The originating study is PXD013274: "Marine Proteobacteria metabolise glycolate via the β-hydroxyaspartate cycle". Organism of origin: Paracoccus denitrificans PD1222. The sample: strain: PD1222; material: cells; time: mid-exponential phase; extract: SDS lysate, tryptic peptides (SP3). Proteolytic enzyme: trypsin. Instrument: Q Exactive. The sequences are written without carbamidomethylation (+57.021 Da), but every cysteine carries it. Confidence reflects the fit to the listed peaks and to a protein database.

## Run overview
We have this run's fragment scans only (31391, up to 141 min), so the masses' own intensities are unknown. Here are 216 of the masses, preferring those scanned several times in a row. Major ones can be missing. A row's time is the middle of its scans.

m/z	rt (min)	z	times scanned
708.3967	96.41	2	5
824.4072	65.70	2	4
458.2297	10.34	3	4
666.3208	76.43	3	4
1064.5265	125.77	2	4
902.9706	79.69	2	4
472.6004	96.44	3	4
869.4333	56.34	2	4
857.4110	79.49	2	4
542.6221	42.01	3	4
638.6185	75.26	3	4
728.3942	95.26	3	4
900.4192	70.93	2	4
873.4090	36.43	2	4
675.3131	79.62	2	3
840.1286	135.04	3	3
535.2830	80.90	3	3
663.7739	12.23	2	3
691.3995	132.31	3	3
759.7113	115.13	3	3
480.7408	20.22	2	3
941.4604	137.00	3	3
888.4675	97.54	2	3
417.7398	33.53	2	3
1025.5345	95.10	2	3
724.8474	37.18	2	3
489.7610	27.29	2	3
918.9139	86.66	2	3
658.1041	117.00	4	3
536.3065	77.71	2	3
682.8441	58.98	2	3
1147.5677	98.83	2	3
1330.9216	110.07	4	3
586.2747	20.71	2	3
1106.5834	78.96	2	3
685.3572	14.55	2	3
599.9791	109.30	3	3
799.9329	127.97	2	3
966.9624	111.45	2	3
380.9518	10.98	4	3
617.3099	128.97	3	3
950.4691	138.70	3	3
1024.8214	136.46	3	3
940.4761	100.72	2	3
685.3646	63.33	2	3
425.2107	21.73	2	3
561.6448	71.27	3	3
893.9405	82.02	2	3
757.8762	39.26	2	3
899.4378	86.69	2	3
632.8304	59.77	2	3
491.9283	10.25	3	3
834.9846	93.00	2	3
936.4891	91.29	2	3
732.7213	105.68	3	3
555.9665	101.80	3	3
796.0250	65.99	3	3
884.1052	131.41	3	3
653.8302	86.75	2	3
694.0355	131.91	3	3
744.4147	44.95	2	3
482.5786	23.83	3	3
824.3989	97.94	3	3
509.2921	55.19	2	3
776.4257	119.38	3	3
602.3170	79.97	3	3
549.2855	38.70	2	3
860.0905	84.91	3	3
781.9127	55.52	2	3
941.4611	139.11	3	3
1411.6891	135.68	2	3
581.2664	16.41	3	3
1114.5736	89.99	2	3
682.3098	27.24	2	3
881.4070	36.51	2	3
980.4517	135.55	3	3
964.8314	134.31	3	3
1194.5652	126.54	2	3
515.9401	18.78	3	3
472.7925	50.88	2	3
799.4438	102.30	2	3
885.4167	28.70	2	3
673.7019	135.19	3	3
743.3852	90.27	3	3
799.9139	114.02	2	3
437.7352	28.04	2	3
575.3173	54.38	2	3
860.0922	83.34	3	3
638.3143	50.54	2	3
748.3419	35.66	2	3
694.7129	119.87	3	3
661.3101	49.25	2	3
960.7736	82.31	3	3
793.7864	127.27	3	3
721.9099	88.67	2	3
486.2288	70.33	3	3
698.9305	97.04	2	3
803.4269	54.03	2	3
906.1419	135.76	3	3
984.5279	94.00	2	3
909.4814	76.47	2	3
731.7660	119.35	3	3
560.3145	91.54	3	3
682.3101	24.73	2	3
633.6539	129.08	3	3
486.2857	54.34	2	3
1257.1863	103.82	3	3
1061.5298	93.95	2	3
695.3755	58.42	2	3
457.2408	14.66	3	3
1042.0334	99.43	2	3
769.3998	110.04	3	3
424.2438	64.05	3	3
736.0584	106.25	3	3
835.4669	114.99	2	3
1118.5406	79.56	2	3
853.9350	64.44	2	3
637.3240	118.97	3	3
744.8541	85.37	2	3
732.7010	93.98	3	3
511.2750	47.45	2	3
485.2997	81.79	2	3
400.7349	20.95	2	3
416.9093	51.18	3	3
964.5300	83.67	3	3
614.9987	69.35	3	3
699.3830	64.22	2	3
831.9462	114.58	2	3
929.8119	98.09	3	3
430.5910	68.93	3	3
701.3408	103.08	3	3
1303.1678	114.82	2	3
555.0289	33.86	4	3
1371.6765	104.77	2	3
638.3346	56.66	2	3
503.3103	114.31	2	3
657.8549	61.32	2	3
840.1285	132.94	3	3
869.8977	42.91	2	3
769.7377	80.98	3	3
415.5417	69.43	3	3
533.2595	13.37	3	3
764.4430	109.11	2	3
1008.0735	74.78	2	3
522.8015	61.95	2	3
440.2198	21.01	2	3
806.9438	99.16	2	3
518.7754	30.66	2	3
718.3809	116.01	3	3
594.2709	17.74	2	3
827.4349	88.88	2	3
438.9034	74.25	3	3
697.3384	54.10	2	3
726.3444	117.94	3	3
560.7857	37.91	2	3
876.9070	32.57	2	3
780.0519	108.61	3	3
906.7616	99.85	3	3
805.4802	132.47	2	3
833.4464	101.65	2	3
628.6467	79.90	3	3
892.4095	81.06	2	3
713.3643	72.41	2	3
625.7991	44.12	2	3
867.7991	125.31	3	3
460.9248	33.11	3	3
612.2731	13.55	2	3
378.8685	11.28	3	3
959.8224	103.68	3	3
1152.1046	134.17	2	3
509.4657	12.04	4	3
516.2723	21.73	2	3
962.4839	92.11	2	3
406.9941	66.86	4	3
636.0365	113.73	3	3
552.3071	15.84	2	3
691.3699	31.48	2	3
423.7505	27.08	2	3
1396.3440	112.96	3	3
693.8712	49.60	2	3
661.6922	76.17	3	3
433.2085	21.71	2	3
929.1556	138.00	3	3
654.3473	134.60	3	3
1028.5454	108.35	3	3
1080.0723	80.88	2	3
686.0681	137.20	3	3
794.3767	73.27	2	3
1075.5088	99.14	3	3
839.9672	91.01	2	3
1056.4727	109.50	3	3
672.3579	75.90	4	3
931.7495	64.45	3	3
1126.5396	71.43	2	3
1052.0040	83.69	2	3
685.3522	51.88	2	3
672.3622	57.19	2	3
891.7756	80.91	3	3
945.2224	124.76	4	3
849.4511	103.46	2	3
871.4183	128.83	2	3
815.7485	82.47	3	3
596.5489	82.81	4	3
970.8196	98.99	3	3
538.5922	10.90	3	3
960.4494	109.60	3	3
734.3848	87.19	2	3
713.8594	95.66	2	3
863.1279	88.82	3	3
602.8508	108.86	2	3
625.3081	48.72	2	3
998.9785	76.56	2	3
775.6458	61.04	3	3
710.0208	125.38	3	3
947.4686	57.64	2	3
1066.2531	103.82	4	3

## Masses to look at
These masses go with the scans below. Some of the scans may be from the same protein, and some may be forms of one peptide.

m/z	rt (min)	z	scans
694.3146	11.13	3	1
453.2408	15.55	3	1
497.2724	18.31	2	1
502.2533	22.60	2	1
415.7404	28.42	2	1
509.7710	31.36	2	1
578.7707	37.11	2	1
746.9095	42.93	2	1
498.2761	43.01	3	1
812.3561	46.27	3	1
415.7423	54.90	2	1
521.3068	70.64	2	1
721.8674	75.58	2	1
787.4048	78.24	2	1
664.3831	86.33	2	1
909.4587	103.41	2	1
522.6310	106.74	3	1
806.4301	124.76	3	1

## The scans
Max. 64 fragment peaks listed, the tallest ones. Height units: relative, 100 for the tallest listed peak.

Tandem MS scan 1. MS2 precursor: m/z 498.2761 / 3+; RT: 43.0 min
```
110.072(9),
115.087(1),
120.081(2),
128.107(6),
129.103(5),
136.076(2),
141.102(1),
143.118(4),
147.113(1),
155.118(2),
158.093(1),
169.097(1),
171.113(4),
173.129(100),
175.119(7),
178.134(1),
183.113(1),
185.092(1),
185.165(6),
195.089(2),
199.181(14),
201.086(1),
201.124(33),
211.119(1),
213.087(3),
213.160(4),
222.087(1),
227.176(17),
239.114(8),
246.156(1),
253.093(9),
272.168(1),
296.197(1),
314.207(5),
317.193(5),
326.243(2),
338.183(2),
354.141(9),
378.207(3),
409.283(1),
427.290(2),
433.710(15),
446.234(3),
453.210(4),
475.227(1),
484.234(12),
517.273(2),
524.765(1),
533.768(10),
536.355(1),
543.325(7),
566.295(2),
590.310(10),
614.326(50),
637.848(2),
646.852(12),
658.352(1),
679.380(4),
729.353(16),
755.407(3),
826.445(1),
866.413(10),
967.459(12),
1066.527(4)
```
Fragment ions: 110.072 = imm(H); 141.102 = PA-CO internal; 158.093 = y1-NH3; 169.097 = PA internal; 173.129 = a2; 175.119 = y1; 183.113 = b2-H2O; 185.092 = DP-CO internal; 185.165 = VL-CO internal; 199.181 = LL-CO internal; 201.086 = AE internal; 201.124 = b2; 211.119 = TH-CO internal; 213.087 = DP internal; 213.160 = VL internal; 227.176 = LL internal; 239.114 = TH internal; 246.156 = y2; 253.093 = HD internal; 296.197 = b3-H2O; 314.207 = b3; 317.193 = y3; 326.243 = VLL internal; 338.183 = VTH internal; 354.141 = THD internal; 409.283 = b4-H2O; 427.290 = b4; 433.710 = y8(2+); 446.234 = y4; 453.210 = VTHD internal; 475.227 = y9-H2O(2+); 484.234 = y9(2+); 517.273 = y5; 524.765 = y10-H2O(2+); 533.768 = y10(2+); 590.310 = y11(2+); 614.326 = y6; 637.848 = y12-H2O(2+); 646.852 = y12(2+); 729.353 = y7; 866.413 = y8; 967.459 = y9; 1066.527 = y10
Best match: TVLLVTHDPAEAAR 99%

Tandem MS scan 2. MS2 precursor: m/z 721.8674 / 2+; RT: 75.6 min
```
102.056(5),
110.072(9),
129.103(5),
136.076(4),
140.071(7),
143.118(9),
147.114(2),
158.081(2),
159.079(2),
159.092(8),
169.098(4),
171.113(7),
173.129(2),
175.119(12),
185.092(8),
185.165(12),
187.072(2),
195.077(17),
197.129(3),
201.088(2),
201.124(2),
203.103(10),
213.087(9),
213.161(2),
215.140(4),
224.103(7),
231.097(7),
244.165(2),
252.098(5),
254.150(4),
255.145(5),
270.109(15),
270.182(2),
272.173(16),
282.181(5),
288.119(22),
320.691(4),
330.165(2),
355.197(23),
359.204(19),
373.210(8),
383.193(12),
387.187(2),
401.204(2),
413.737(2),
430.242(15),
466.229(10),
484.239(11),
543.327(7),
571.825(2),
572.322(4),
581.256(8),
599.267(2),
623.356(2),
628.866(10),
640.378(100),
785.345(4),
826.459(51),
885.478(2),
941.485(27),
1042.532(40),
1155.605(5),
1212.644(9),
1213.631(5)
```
Fragment ions: 102.056 = a1; 143.118 = GL-CO internal; 159.092 = imm(W); 171.113 = GL internal; 175.119 = y1; 185.092 = SP internal; 197.129 = LT-H2O internal; 203.103 = a2; 213.087 = b2-H2O; 215.140 = LT internal; 231.097 = b2; 255.145 = y2-NH3; 270.109 = b3-H2O; 272.173 = y2; 282.181 = PIA internal; 288.119 = b3; 320.691 = y6(2+); 330.165 = LTD internal; 359.204 = y3; 373.210 = a4; 383.193 = b4-H2O; 387.187 = GLTD internal; 401.204 = b4; 413.737 = y7(2+); 430.242 = y4; 484.239 = b5-H2O; 543.327 = y5; 599.267 = b6-H2O; 623.356 = y6-NH3; 640.378 = y6; 785.345 = b7-H2O; 826.459 = y7; 941.485 = y8; 1042.532 = y9; 1212.644 = y11
Best match: ETGLTDWPIASPR 99%

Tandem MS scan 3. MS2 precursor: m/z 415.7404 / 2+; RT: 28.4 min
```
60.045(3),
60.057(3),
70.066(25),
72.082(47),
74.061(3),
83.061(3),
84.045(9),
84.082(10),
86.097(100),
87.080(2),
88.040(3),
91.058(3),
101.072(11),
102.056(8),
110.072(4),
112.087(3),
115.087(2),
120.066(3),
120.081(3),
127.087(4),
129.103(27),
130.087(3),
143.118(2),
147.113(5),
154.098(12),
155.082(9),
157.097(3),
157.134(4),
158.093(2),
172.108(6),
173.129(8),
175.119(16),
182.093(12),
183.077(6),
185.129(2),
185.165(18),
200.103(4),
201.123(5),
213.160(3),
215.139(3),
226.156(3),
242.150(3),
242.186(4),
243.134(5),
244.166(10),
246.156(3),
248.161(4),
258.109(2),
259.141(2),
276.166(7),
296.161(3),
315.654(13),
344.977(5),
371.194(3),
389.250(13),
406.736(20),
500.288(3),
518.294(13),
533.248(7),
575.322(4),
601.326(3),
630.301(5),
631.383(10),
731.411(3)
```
Fragment ions: 74.061 = imm(T); 84.045 = imm(E-H2O); 86.097 = imm(L/I); 101.072 = a1; 102.056 = imm(E); 112.087 = imm(R-NH3); 157.134 = AL-CO internal; 158.093 = y1-NH3; 172.108 = a2; 175.119 = y1; 182.093 = b2-H2O; 183.077 = b2-NH3; 185.129 = AL internal; 200.103 = b2; 215.139 = LT internal; 243.134 = LE internal; 259.141 = y2-NH3; 276.166 = y2; 296.161 = b3-NH3; 389.250 = y3; 406.736 = parent-H2O(2+); 500.288 = y4-H2O; 518.294 = y4; 631.383 = y5
Best match: QALELTR 98%

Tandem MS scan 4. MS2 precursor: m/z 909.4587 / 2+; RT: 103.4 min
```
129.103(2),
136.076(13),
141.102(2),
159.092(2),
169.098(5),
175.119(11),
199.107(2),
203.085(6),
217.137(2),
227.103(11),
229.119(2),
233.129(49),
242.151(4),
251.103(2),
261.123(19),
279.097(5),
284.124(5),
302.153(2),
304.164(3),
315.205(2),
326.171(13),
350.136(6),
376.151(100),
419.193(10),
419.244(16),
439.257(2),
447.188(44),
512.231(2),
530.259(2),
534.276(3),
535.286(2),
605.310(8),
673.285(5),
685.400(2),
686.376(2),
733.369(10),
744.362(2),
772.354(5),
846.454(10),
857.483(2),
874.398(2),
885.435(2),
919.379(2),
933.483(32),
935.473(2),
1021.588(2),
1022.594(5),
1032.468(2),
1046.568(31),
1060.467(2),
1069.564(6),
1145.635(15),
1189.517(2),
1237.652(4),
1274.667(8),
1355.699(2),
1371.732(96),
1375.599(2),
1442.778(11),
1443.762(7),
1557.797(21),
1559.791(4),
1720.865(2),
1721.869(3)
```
Fragment ions: 136.076 = imm(Y); 141.102 = AP-CO internal; 169.098 = AP internal; 175.119 = y1; 199.107 = PE-CO internal; 227.103 = PE internal; 229.119 = EV internal; 233.129 = a2; 242.151 = LQ internal; 251.103 = YD-CO internal; 261.123 = b2; 279.097 = YD internal; 284.124 = DAP internal; 326.171 = PEV internal; 350.136 = YDA internal; 376.151 = b3; 419.193 = a4; 419.244 = y3; 439.257 = PEVL internal; 447.188 = b4; 534.276 = y4; 605.310 = y5; 673.285 = b6; 686.376 = y12(2+); 733.369 = y6; 744.362 = a7; 772.354 = b7; 846.454 = y7; 885.435 = b8; 933.483 = y8; 1046.568 = y9; 1145.635 = y10; 1274.667 = y11; 1371.732 = y12; 1442.778 = y13; 1557.797 = y14; 1720.865 = y15; 1721.869 = y15+i
Best match: PYDAPEVLSLQADLMR 99%

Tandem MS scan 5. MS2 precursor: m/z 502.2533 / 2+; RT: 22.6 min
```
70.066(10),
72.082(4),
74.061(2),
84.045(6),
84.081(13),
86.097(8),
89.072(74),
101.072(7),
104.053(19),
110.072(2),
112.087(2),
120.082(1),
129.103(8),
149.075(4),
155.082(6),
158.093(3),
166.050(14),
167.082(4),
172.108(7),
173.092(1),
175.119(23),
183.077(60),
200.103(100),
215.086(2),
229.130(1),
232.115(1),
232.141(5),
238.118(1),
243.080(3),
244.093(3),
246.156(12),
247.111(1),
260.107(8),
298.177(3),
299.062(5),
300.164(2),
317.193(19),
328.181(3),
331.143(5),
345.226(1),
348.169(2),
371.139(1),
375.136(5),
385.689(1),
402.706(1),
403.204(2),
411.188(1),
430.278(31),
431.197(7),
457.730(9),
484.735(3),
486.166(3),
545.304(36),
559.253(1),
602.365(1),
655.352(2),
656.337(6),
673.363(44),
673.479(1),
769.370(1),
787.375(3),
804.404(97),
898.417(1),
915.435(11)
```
Fragment ions: 84.045 = imm(Q-NH3); 86.097 = imm(L/I); 101.072 = imm(Q); 104.053 = imm(M); 112.087 = imm(R-NH3); 158.093 = y1-NH3; 172.108 = a2; 175.119 = y1; 183.077 = b2-NH3; 200.103 = b2; 229.130 = y2-NH3; 244.093 = QD internal; 246.156 = y2; 260.107 = QM internal; 300.164 = y3-NH3; 317.193 = y3; 328.181 = y6-H2O(2+); 331.143 = b3; 375.136 = MQD internal; 402.706 = y7(2+); 430.278 = y4; 457.730 = y8-H2O(2+); 545.304 = y5; 655.352 = y6-H2O; 656.337 = y6-NH3; 673.363 = y6; 787.375 = y7-NH3; 804.404 = y7; 915.435 = y8-NH3
Best match: AQMQDLAAR 99%

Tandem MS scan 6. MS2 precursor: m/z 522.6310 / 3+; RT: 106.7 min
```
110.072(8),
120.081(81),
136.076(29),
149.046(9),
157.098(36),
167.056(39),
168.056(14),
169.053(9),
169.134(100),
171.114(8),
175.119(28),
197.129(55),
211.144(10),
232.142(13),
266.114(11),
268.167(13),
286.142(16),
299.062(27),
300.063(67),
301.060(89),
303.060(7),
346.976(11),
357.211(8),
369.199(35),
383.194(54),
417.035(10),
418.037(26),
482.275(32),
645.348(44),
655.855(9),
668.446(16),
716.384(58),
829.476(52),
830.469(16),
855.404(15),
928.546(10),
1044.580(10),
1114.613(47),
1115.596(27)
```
Fragment ions: 110.072 = imm(H); 136.076 = imm(Y); 157.098 = b2; 175.119 = y1; 232.142 = y2; 268.167 = PVA internal; 286.142 = VAD internal; 369.199 = y3; 383.194 = PVAD internal; 482.275 = y4; 645.348 = y5; 655.855 = y12(2+); 716.384 = y6; 829.476 = y7; 928.546 = y8; 1114.613 = y10
Best match: VGVPVADVLAYLHGR 99%

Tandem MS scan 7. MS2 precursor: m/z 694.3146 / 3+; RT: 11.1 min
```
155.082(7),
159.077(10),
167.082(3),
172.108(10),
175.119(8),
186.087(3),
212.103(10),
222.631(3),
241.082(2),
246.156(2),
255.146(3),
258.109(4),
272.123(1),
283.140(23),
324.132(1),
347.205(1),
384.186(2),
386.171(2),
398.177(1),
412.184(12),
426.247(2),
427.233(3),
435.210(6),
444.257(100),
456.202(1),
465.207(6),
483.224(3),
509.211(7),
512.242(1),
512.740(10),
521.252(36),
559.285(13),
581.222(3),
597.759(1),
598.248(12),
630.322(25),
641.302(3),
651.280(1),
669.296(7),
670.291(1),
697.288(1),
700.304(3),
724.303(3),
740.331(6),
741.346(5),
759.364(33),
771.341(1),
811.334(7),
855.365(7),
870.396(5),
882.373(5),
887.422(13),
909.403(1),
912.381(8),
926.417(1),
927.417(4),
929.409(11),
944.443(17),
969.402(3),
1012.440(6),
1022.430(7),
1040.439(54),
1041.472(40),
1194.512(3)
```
Fragment ions: 155.082 = PG internal; 159.077 = b2; 175.119 = y1; 186.087 = GQ internal; 212.103 = b3-H2O; 222.631 = y4(2+); 246.156 = y2; 258.109 = QE internal; 283.140 = GQP internal; 324.132 = HAD internal; 347.205 = y3; 386.171 = b5-H2O; 412.184 = PGQE internal; 426.247 = y4-H2O; 427.233 = y4-NH3; 435.210 = y8-H2O(2+); 444.257 = y4; 483.224 = PGQEA internal; 512.242 = y10-H2O(2+); 512.740 = y10-NH3(2+); 521.252 = y10(2+); 559.285 = y5; 597.759 = b13(2+); 598.248 = PGQEAD internal; 630.322 = y6; 641.302 = a7; 651.280 = b7-H2O; 669.296 = b7; 740.331 = b8; 759.364 = y7; 855.365 = b9; 870.396 = y8-NH3; 887.422 = y8; 912.381 = b10; 926.417 = y18(2+); 927.417 = y9-NH3; 944.443 = y9; 1012.440 = a11; 1022.430 = b11-H2O; 1040.439 = b11; 1194.512 = b13
Best match: ASASSQHADGQPGQEADPTAR 99%

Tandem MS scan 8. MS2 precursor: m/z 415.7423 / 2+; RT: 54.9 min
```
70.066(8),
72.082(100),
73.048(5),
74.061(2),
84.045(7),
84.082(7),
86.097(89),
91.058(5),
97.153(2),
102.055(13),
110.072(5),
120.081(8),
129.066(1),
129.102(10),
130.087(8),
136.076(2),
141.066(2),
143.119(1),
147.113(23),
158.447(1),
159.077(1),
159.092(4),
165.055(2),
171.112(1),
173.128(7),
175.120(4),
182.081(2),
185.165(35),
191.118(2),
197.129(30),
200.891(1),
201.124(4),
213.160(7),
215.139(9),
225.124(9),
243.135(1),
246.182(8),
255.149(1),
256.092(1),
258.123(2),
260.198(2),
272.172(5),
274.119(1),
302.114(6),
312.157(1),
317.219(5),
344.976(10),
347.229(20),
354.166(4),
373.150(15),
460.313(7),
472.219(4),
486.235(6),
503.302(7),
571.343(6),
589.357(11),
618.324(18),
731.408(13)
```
Fragment ions: 72.082 = imm(V); 84.082 = imm(K-NH3); 86.097 = imm(L/I); 129.102 = y1-H2O; 130.087 = y1-NH3; 143.119 = AV-CO internal; 147.113 = y1; 159.092 = imm(W); 171.112 = AV internal; 185.165 = a2; 213.160 = b2; 246.182 = y2; 258.123 = WA internal; 274.119 = DW-CO internal; 302.114 = DW internal; 317.219 = y3; 373.150 = DWA internal; 472.219 = DWAV internal; 486.235 = LDWA internal; 503.302 = y4; 618.324 = y5; 731.408 = y6
Best match: VLDWAVK 99%

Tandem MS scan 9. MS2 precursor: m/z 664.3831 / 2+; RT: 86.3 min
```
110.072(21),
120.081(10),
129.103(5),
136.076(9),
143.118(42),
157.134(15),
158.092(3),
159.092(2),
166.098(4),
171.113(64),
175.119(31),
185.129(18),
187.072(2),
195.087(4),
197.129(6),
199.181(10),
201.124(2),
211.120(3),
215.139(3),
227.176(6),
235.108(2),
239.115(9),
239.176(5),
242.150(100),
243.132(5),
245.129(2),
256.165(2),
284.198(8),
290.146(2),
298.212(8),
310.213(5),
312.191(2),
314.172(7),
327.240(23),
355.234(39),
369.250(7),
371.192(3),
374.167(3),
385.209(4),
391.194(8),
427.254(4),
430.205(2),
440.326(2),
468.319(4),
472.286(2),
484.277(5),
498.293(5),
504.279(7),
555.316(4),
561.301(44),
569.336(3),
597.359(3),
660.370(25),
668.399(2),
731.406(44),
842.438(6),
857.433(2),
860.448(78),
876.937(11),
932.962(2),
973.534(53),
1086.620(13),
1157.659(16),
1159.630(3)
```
Fragment ions: 143.118 = a2; 157.134 = AL-CO internal; 158.092 = y1-NH3; 171.113 = b2; 175.119 = y1; 185.129 = AL internal; 197.129 = LT-H2O internal; 199.181 = LI-CO internal; 215.139 = LT internal; 227.176 = LI internal; 242.150 = b3; 243.132 = IE internal; 284.198 = VAL internal; 290.146 = y2; 298.212 = ALI internal; 314.172 = IEA internal; 327.240 = a4; 355.234 = b4; 374.167 = y3-NH3; 391.194 = y3; 427.254 = ALIE internal; 440.326 = a5; 468.319 = b5; 504.279 = y4; 561.301 = y5; 597.359 = b6; 660.370 = y6; 668.399 = b7; 731.406 = y7; 842.438 = y8-H2O; 860.448 = y8; 973.534 = y9; 1086.620 = y10; 1157.659 = y11
Best match: AVALIEAVGLTDR 99%

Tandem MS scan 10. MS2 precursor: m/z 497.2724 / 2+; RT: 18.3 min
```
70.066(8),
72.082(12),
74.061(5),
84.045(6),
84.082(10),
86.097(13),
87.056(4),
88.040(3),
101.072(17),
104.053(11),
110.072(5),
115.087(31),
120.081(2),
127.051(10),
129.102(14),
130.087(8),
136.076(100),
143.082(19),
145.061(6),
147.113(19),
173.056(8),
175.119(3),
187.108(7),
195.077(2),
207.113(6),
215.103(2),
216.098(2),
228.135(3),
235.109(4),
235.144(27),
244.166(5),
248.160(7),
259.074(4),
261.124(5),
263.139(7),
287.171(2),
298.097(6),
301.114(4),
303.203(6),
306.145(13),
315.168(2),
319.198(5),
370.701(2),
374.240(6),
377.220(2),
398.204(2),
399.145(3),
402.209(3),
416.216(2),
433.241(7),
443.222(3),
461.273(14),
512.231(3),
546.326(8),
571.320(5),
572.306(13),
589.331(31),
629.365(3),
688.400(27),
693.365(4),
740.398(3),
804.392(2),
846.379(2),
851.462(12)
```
Fragment ions: 72.082 = imm(V); 84.045 = imm(Q-NH3); 84.082 = imm(K-NH3); 101.072 = imm(Q); 115.087 = a2; 129.102 = y1-H2O; 130.087 = y1-NH3; 136.076 = imm(Y); 143.082 = b2; 147.113 = y1; 207.113 = AY-CO internal; 216.098 = QS internal; 228.135 = VQ internal; 235.109 = AY internal; 235.144 = YV-CO internal; 263.139 = YV internal; 303.203 = y3; 306.145 = b3; 315.168 = VQS internal; 374.240 = y4; 461.273 = y5; 571.320 = y6-H2O; 572.306 = y6-NH3; 589.331 = y6; 688.400 = y7; 851.462 = y8
Best match: AAYVQSAGVK 99%
Probably co-isolated: GDQM[Oxidation]LNATK, 2+, precursor 497.24. Ions: 173.056 = b2; 248.160 = y2; 301.114 = b3; 319.198 = y3; 433.241 = y4; 546.326 = y5; 693.365 = y6

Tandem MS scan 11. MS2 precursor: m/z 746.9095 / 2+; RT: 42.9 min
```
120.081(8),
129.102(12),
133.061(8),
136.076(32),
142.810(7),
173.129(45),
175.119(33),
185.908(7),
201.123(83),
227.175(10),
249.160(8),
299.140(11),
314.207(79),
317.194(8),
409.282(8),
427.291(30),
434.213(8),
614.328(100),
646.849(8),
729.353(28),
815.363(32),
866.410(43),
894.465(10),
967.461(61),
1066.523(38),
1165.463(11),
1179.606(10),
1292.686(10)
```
Same neutral mass as scan 1, in a different charge state and at about the same time. Shared peaks include that scan's y1, y3, y6, y7, y8, y9, y10 and y12(2+).
Fragment ions: 173.129 = a2; 175.119 = y1; 201.123 = b2; 227.175 = LL internal; 314.207 = b3; 317.194 = y3; 409.282 = b4-H2O; 427.291 = b4; 614.328 = y6; 646.849 = y12(2+); 729.353 = y7; 866.410 = y8; 967.461 = y9; 1066.523 = y10; 1179.606 = y11; 1292.686 = y12
Best match: TVLLVTHDPAEAAR 99%

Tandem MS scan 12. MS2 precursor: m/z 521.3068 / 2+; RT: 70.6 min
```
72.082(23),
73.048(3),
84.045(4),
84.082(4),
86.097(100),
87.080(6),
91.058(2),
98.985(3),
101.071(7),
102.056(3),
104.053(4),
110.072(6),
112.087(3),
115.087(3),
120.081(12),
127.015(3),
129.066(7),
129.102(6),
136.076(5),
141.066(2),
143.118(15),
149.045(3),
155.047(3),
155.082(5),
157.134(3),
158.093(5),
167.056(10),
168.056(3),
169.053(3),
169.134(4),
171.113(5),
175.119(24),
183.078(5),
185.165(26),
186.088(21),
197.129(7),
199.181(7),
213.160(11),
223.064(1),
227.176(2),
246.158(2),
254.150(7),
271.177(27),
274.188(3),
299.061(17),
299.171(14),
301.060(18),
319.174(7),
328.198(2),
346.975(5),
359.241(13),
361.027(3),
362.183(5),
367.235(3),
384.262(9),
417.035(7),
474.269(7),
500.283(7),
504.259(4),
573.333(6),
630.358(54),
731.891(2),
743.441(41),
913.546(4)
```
Fragment ions: 72.082 = imm(V); 86.097 = imm(L/I); 101.071 = a2; 112.087 = imm(R-NH3); 129.066 = b2; 143.118 = GL-CO internal; 158.093 = a3; 171.113 = GL internal; 175.119 = y1; 186.088 = b3; 199.181 = LL-CO internal; 227.176 = LL internal; 246.158 = y2; 271.177 = a4; 299.171 = b4; 359.241 = y3; 474.269 = y4; 573.333 = y5; 630.358 = y6; 743.441 = y7; 913.546 = y9
Best match: GAGLLGVDIAR 99%

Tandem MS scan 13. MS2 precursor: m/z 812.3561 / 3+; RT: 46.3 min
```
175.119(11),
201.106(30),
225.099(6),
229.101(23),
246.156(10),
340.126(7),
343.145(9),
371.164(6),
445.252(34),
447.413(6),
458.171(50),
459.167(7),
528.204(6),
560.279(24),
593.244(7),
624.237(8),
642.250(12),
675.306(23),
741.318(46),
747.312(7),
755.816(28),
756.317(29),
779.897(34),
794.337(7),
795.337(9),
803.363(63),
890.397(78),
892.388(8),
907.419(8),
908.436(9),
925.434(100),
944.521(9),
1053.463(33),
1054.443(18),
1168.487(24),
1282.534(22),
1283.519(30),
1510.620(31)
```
Fragment ions: 175.119 = y1; 201.106 = PM-CO internal; 225.099 = b2; 229.101 = PM internal; 246.156 = y2; 340.126 = b3; 343.145 = PMN internal; 371.164 = b7(2+); 445.252 = y4; 458.171 = PMND internal; 528.204 = b5; 560.279 = y5; 624.237 = b6-H2O; 642.250 = b6; 675.306 = y6; 741.318 = b7; 755.816 = y14(2+); 756.317 = y14(2+)+i; 794.337 = b8-H2O; 795.337 = b8-NH3; 803.363 = y8; 890.397 = y9; 907.419 = b9-H2O; 925.434 = b9; 1053.463 = y10; 1168.487 = y11; 1282.534 = y12; 1510.620 = y14
Best match: SHDTSNVALPMNDYSGADDAQAR 99%

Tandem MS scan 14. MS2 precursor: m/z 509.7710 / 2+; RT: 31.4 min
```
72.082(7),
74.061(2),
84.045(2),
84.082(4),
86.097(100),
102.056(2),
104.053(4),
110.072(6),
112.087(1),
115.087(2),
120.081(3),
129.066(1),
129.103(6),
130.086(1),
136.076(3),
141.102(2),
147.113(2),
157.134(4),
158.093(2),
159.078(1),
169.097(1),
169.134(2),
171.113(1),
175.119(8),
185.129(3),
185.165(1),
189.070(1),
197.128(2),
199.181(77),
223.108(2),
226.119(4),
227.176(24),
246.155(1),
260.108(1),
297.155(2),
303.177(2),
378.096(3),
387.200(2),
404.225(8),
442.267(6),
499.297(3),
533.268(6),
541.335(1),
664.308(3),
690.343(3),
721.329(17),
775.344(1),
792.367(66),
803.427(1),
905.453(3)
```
Fragment ions: 74.061 = imm(T); 84.045 = imm(E-H2O); 86.097 = imm(L/I); 102.056 = imm(E); 104.053 = imm(M); 112.087 = imm(R-NH3); 129.066 = AG internal; 157.134 = IA-CO internal; 158.093 = y1-NH3; 159.078 = TG internal; 175.119 = y1; 185.129 = IA internal; 189.070 = GM internal; 199.181 = a2; 227.176 = b2; 246.155 = y2; 260.108 = AGM internal; 303.177 = y3; 387.200 = y4-NH3; 404.225 = y4; 533.268 = y5; 664.308 = y6; 721.329 = y7; 775.344 = y8-NH3; 792.367 = y8; 905.453 = y9
Best match: LIAGMETGAR 99%

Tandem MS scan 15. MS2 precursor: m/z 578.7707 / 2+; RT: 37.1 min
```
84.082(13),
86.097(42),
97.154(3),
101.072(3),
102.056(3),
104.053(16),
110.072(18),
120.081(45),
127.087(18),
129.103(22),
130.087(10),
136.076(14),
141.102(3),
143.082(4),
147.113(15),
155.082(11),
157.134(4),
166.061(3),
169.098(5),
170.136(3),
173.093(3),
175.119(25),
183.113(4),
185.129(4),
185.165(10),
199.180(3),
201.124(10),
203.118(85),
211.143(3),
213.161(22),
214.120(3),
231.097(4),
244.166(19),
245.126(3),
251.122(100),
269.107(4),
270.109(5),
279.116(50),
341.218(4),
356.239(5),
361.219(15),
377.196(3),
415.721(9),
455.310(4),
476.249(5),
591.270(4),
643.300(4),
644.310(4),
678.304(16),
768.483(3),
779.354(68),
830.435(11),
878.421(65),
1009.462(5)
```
Fragment ions: 104.053 = imm(M); 120.081 = imm(F); 175.119 = y1; 183.113 = VT-H2O internal; 201.124 = VT internal; 245.126 = y2-NH3; 251.122 = a2; 279.116 = b2; 361.219 = y3; 476.249 = y4; 591.270 = y5; 678.304 = y6; 779.354 = y7; 878.421 = y8; 1009.462 = y9
Best match: FMVTSDDVSR 99%

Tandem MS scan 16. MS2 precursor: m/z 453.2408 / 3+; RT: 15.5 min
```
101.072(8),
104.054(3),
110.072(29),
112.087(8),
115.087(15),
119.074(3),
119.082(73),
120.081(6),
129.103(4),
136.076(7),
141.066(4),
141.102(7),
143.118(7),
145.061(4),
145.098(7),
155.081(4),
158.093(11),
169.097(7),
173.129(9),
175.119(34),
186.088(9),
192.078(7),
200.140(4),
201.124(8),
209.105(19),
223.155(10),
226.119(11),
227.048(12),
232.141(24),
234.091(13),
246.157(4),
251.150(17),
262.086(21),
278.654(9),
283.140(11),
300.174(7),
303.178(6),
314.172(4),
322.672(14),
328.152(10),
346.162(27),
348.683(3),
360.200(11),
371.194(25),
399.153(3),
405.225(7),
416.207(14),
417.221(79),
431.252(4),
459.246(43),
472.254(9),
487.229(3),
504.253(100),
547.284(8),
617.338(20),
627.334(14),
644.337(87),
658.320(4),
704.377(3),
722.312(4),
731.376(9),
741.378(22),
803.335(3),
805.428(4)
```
Fragment ions: 101.072 = imm(Q); 110.072 = imm(H); 112.087 = imm(R-NH3); 141.102 = PA-CO internal; 145.061 = SG internal; 158.093 = y1-NH3; 169.097 = PA internal; 173.129 = LS-CO internal; 175.119 = y1; 186.088 = AN internal; 201.124 = LS internal; 209.105 = b2; 223.155 = HL-CO internal; 251.150 = HL internal; 278.654 = b5(2+); 283.140 = PAN internal; 303.178 = y2; 314.172 = b6(2+); 328.152 = b3-H2O; 346.162 = b3; 360.200 = y3; 371.194 = b7(2+); 417.221 = y4; 431.252 = a4; 459.246 = b4; 487.229 = y5-NH3; 504.253 = y5; 617.338 = y6; 627.334 = b6; 731.376 = y7; 741.378 = b7
Best match: AHHLPANLSGGQR 99%

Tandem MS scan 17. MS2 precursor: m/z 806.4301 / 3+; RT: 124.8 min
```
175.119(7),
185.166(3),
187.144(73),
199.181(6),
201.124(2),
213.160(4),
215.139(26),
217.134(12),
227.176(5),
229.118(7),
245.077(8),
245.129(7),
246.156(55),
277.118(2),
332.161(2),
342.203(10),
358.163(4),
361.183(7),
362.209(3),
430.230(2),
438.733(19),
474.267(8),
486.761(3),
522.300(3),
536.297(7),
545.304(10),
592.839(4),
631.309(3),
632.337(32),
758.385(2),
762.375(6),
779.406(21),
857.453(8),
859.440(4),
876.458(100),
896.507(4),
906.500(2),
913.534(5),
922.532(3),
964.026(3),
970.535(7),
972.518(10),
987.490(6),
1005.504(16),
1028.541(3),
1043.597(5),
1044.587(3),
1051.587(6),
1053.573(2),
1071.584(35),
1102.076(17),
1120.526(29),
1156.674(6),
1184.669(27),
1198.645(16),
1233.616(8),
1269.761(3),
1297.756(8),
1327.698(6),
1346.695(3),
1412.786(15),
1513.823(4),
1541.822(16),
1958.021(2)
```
Fragment ions: 175.119 = y1; 185.166 = LV-CO internal; 187.144 = a2; 199.181 = LL-CO internal; 201.124 = LD-CO internal; 213.160 = LV internal; 215.139 = b2; 217.134 = PF-CO internal; 227.176 = LL internal; 229.118 = LD internal; 245.077 = ED internal; 245.129 = PF internal; 246.156 = y2; 277.118 = FE internal; 332.161 = PFS internal; 342.203 = LLD internal; 358.163 = LDE internal; 361.183 = y3; 362.209 = b3; 438.733 = y8(2+); 474.267 = y4; 486.761 = b8(2+); 536.297 = b9(2+); 545.304 = y5; 592.839 = b10(2+); 631.309 = PFSALD internal; 632.337 = y6; 762.375 = b6; 779.406 = y7; 859.440 = b7; 876.458 = y8; 906.500 = y16(2+); 964.026 = y17(2+); 972.518 = b8; 987.490 = y9-H2O; 1005.504 = y9; 1028.541 = y18(2+); 1043.597 = a9; 1053.573 = b9-H2O; 1071.584 = b9; 1102.076 = y19(2+); 1120.526 = y10; 1156.674 = a10; 1184.669 = b10; 1233.616 = y11; 1269.761 = a11; 1297.756 = b11; 1346.695 = y12; 1412.786 = b12; 1513.823 = a13; 1541.822 = b13
Best match: TLFEDRPLVLLDEPFSALDAR 99%

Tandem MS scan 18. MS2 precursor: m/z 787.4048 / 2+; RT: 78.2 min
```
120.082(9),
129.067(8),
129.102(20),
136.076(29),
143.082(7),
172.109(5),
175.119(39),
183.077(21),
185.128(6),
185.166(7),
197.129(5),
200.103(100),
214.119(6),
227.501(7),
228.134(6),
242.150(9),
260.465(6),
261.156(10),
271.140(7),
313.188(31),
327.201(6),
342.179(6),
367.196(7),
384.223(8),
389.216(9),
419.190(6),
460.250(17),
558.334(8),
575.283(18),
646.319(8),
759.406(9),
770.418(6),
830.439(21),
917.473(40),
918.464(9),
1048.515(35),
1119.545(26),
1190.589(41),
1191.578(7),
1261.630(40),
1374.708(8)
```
Fragment ions: 143.082 = AA internal; 172.109 = a2; 175.119 = y1; 183.077 = b2-NH3; 185.128 = IA internal; 200.103 = b2; 214.119 = AAA internal; 228.134 = LN internal; 242.150 = QI internal; 313.188 = b3; 327.201 = IAAA internal; 367.196 = b4-NH3; 384.223 = b4; 419.190 = y3; 646.319 = y5; 759.406 = y6; 830.439 = y7; 917.473 = y8; 1048.515 = y9; 1119.545 = y10; 1190.589 = y11; 1261.630 = y12; 1374.708 = y13
Best match: AQIAAAMSALNIEDR 99%

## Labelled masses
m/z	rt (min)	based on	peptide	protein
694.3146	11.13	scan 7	ASASSQHADGQPGQEADPTAR	ABC transporter related protein (A1AY07)
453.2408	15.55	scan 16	AHHLPANLSGGQR	ABC transporter related protein (A1AY07)
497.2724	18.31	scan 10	AAYVQSAGVK	Protein tyrosine phosphatase (A1B3F5)
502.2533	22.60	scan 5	AQMQDLAAR	ABC transporter related protein (A1AY07)
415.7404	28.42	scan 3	QALELTR	Protein tyrosine phosphatase (A1B3F5)
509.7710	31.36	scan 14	LIAGMETGAR	ABC transporter related protein (A1AY07)
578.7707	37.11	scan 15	FMVTSDDVSR	HAD-superfamily hydrolase, subfamily IA, variant 3 (A1BBK5)
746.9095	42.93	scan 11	TVLLVTHDPAEAAR	ABC transporter related protein (A1AY07)
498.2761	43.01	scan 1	TVLLVTHDPAEAAR	ABC transporter related protein (A1AY07)
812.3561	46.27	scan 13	SHDTSNVALPMNDYSGADDAQAR	Uncharacterized protein (A1B0P1)
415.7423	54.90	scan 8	VLDWAVK	Uncharacterized protein (A1B0P1)
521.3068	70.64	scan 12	GAGLLGVDIAR	HAD-superfamily hydrolase, subfamily IA, variant 3 (A1BBK5)
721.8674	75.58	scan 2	ETGLTDWPIASPR	ABC transporter related protein (A1AY07)
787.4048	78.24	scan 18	AQIAAAMSALNIEDR	Uncharacterized protein (A1B0P1)
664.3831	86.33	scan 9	AVALIEAVGLTDR	ABC transporter related protein (A1AY07)
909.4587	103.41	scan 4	PYDAPEVLSLQADLMR	ABC transporter related protein (A1AY07)
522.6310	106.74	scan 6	VGVPVADVLAYLHGR	HAD-superfamily hydrolase, subfamily IA, variant 3 (A1BBK5)
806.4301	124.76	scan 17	TLFEDRPLVLLDEPFSALDAR	ABC transporter related protein (A1AY07)

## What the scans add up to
- Scans 1, 2, 4, 5, 7, 9, 11, 14, 16 and 17: 9 peptides of ABC transporter related protein (Pden_0034, A1AY07). These scans cover residues 49-58, 100-146, 154-174, 177-185, 191-204, 214-226 and 233-248 of its 252 residues.
- Scans 3 and 10: 2 peptides of Protein tyrosine phosphatase (Pden_1957, A1B3F5). These scans cover residues 34-43 and 97-103 of its 152 residues.
- Scans 6, 12 and 15: 3 peptides of HAD-superfamily hydrolase, subfamily IA, variant 3 (Pden_4839, A1BBK5). These scans cover residues 37-51, 128-137 and 148-158 of its 224 residues.
- Scans 8, 13 and 18: 3 peptides of Uncharacterized protein (Pden_0974, A1B0P1). These scans cover residues 2-24, 56-62 and 124-138 of its 175 residues.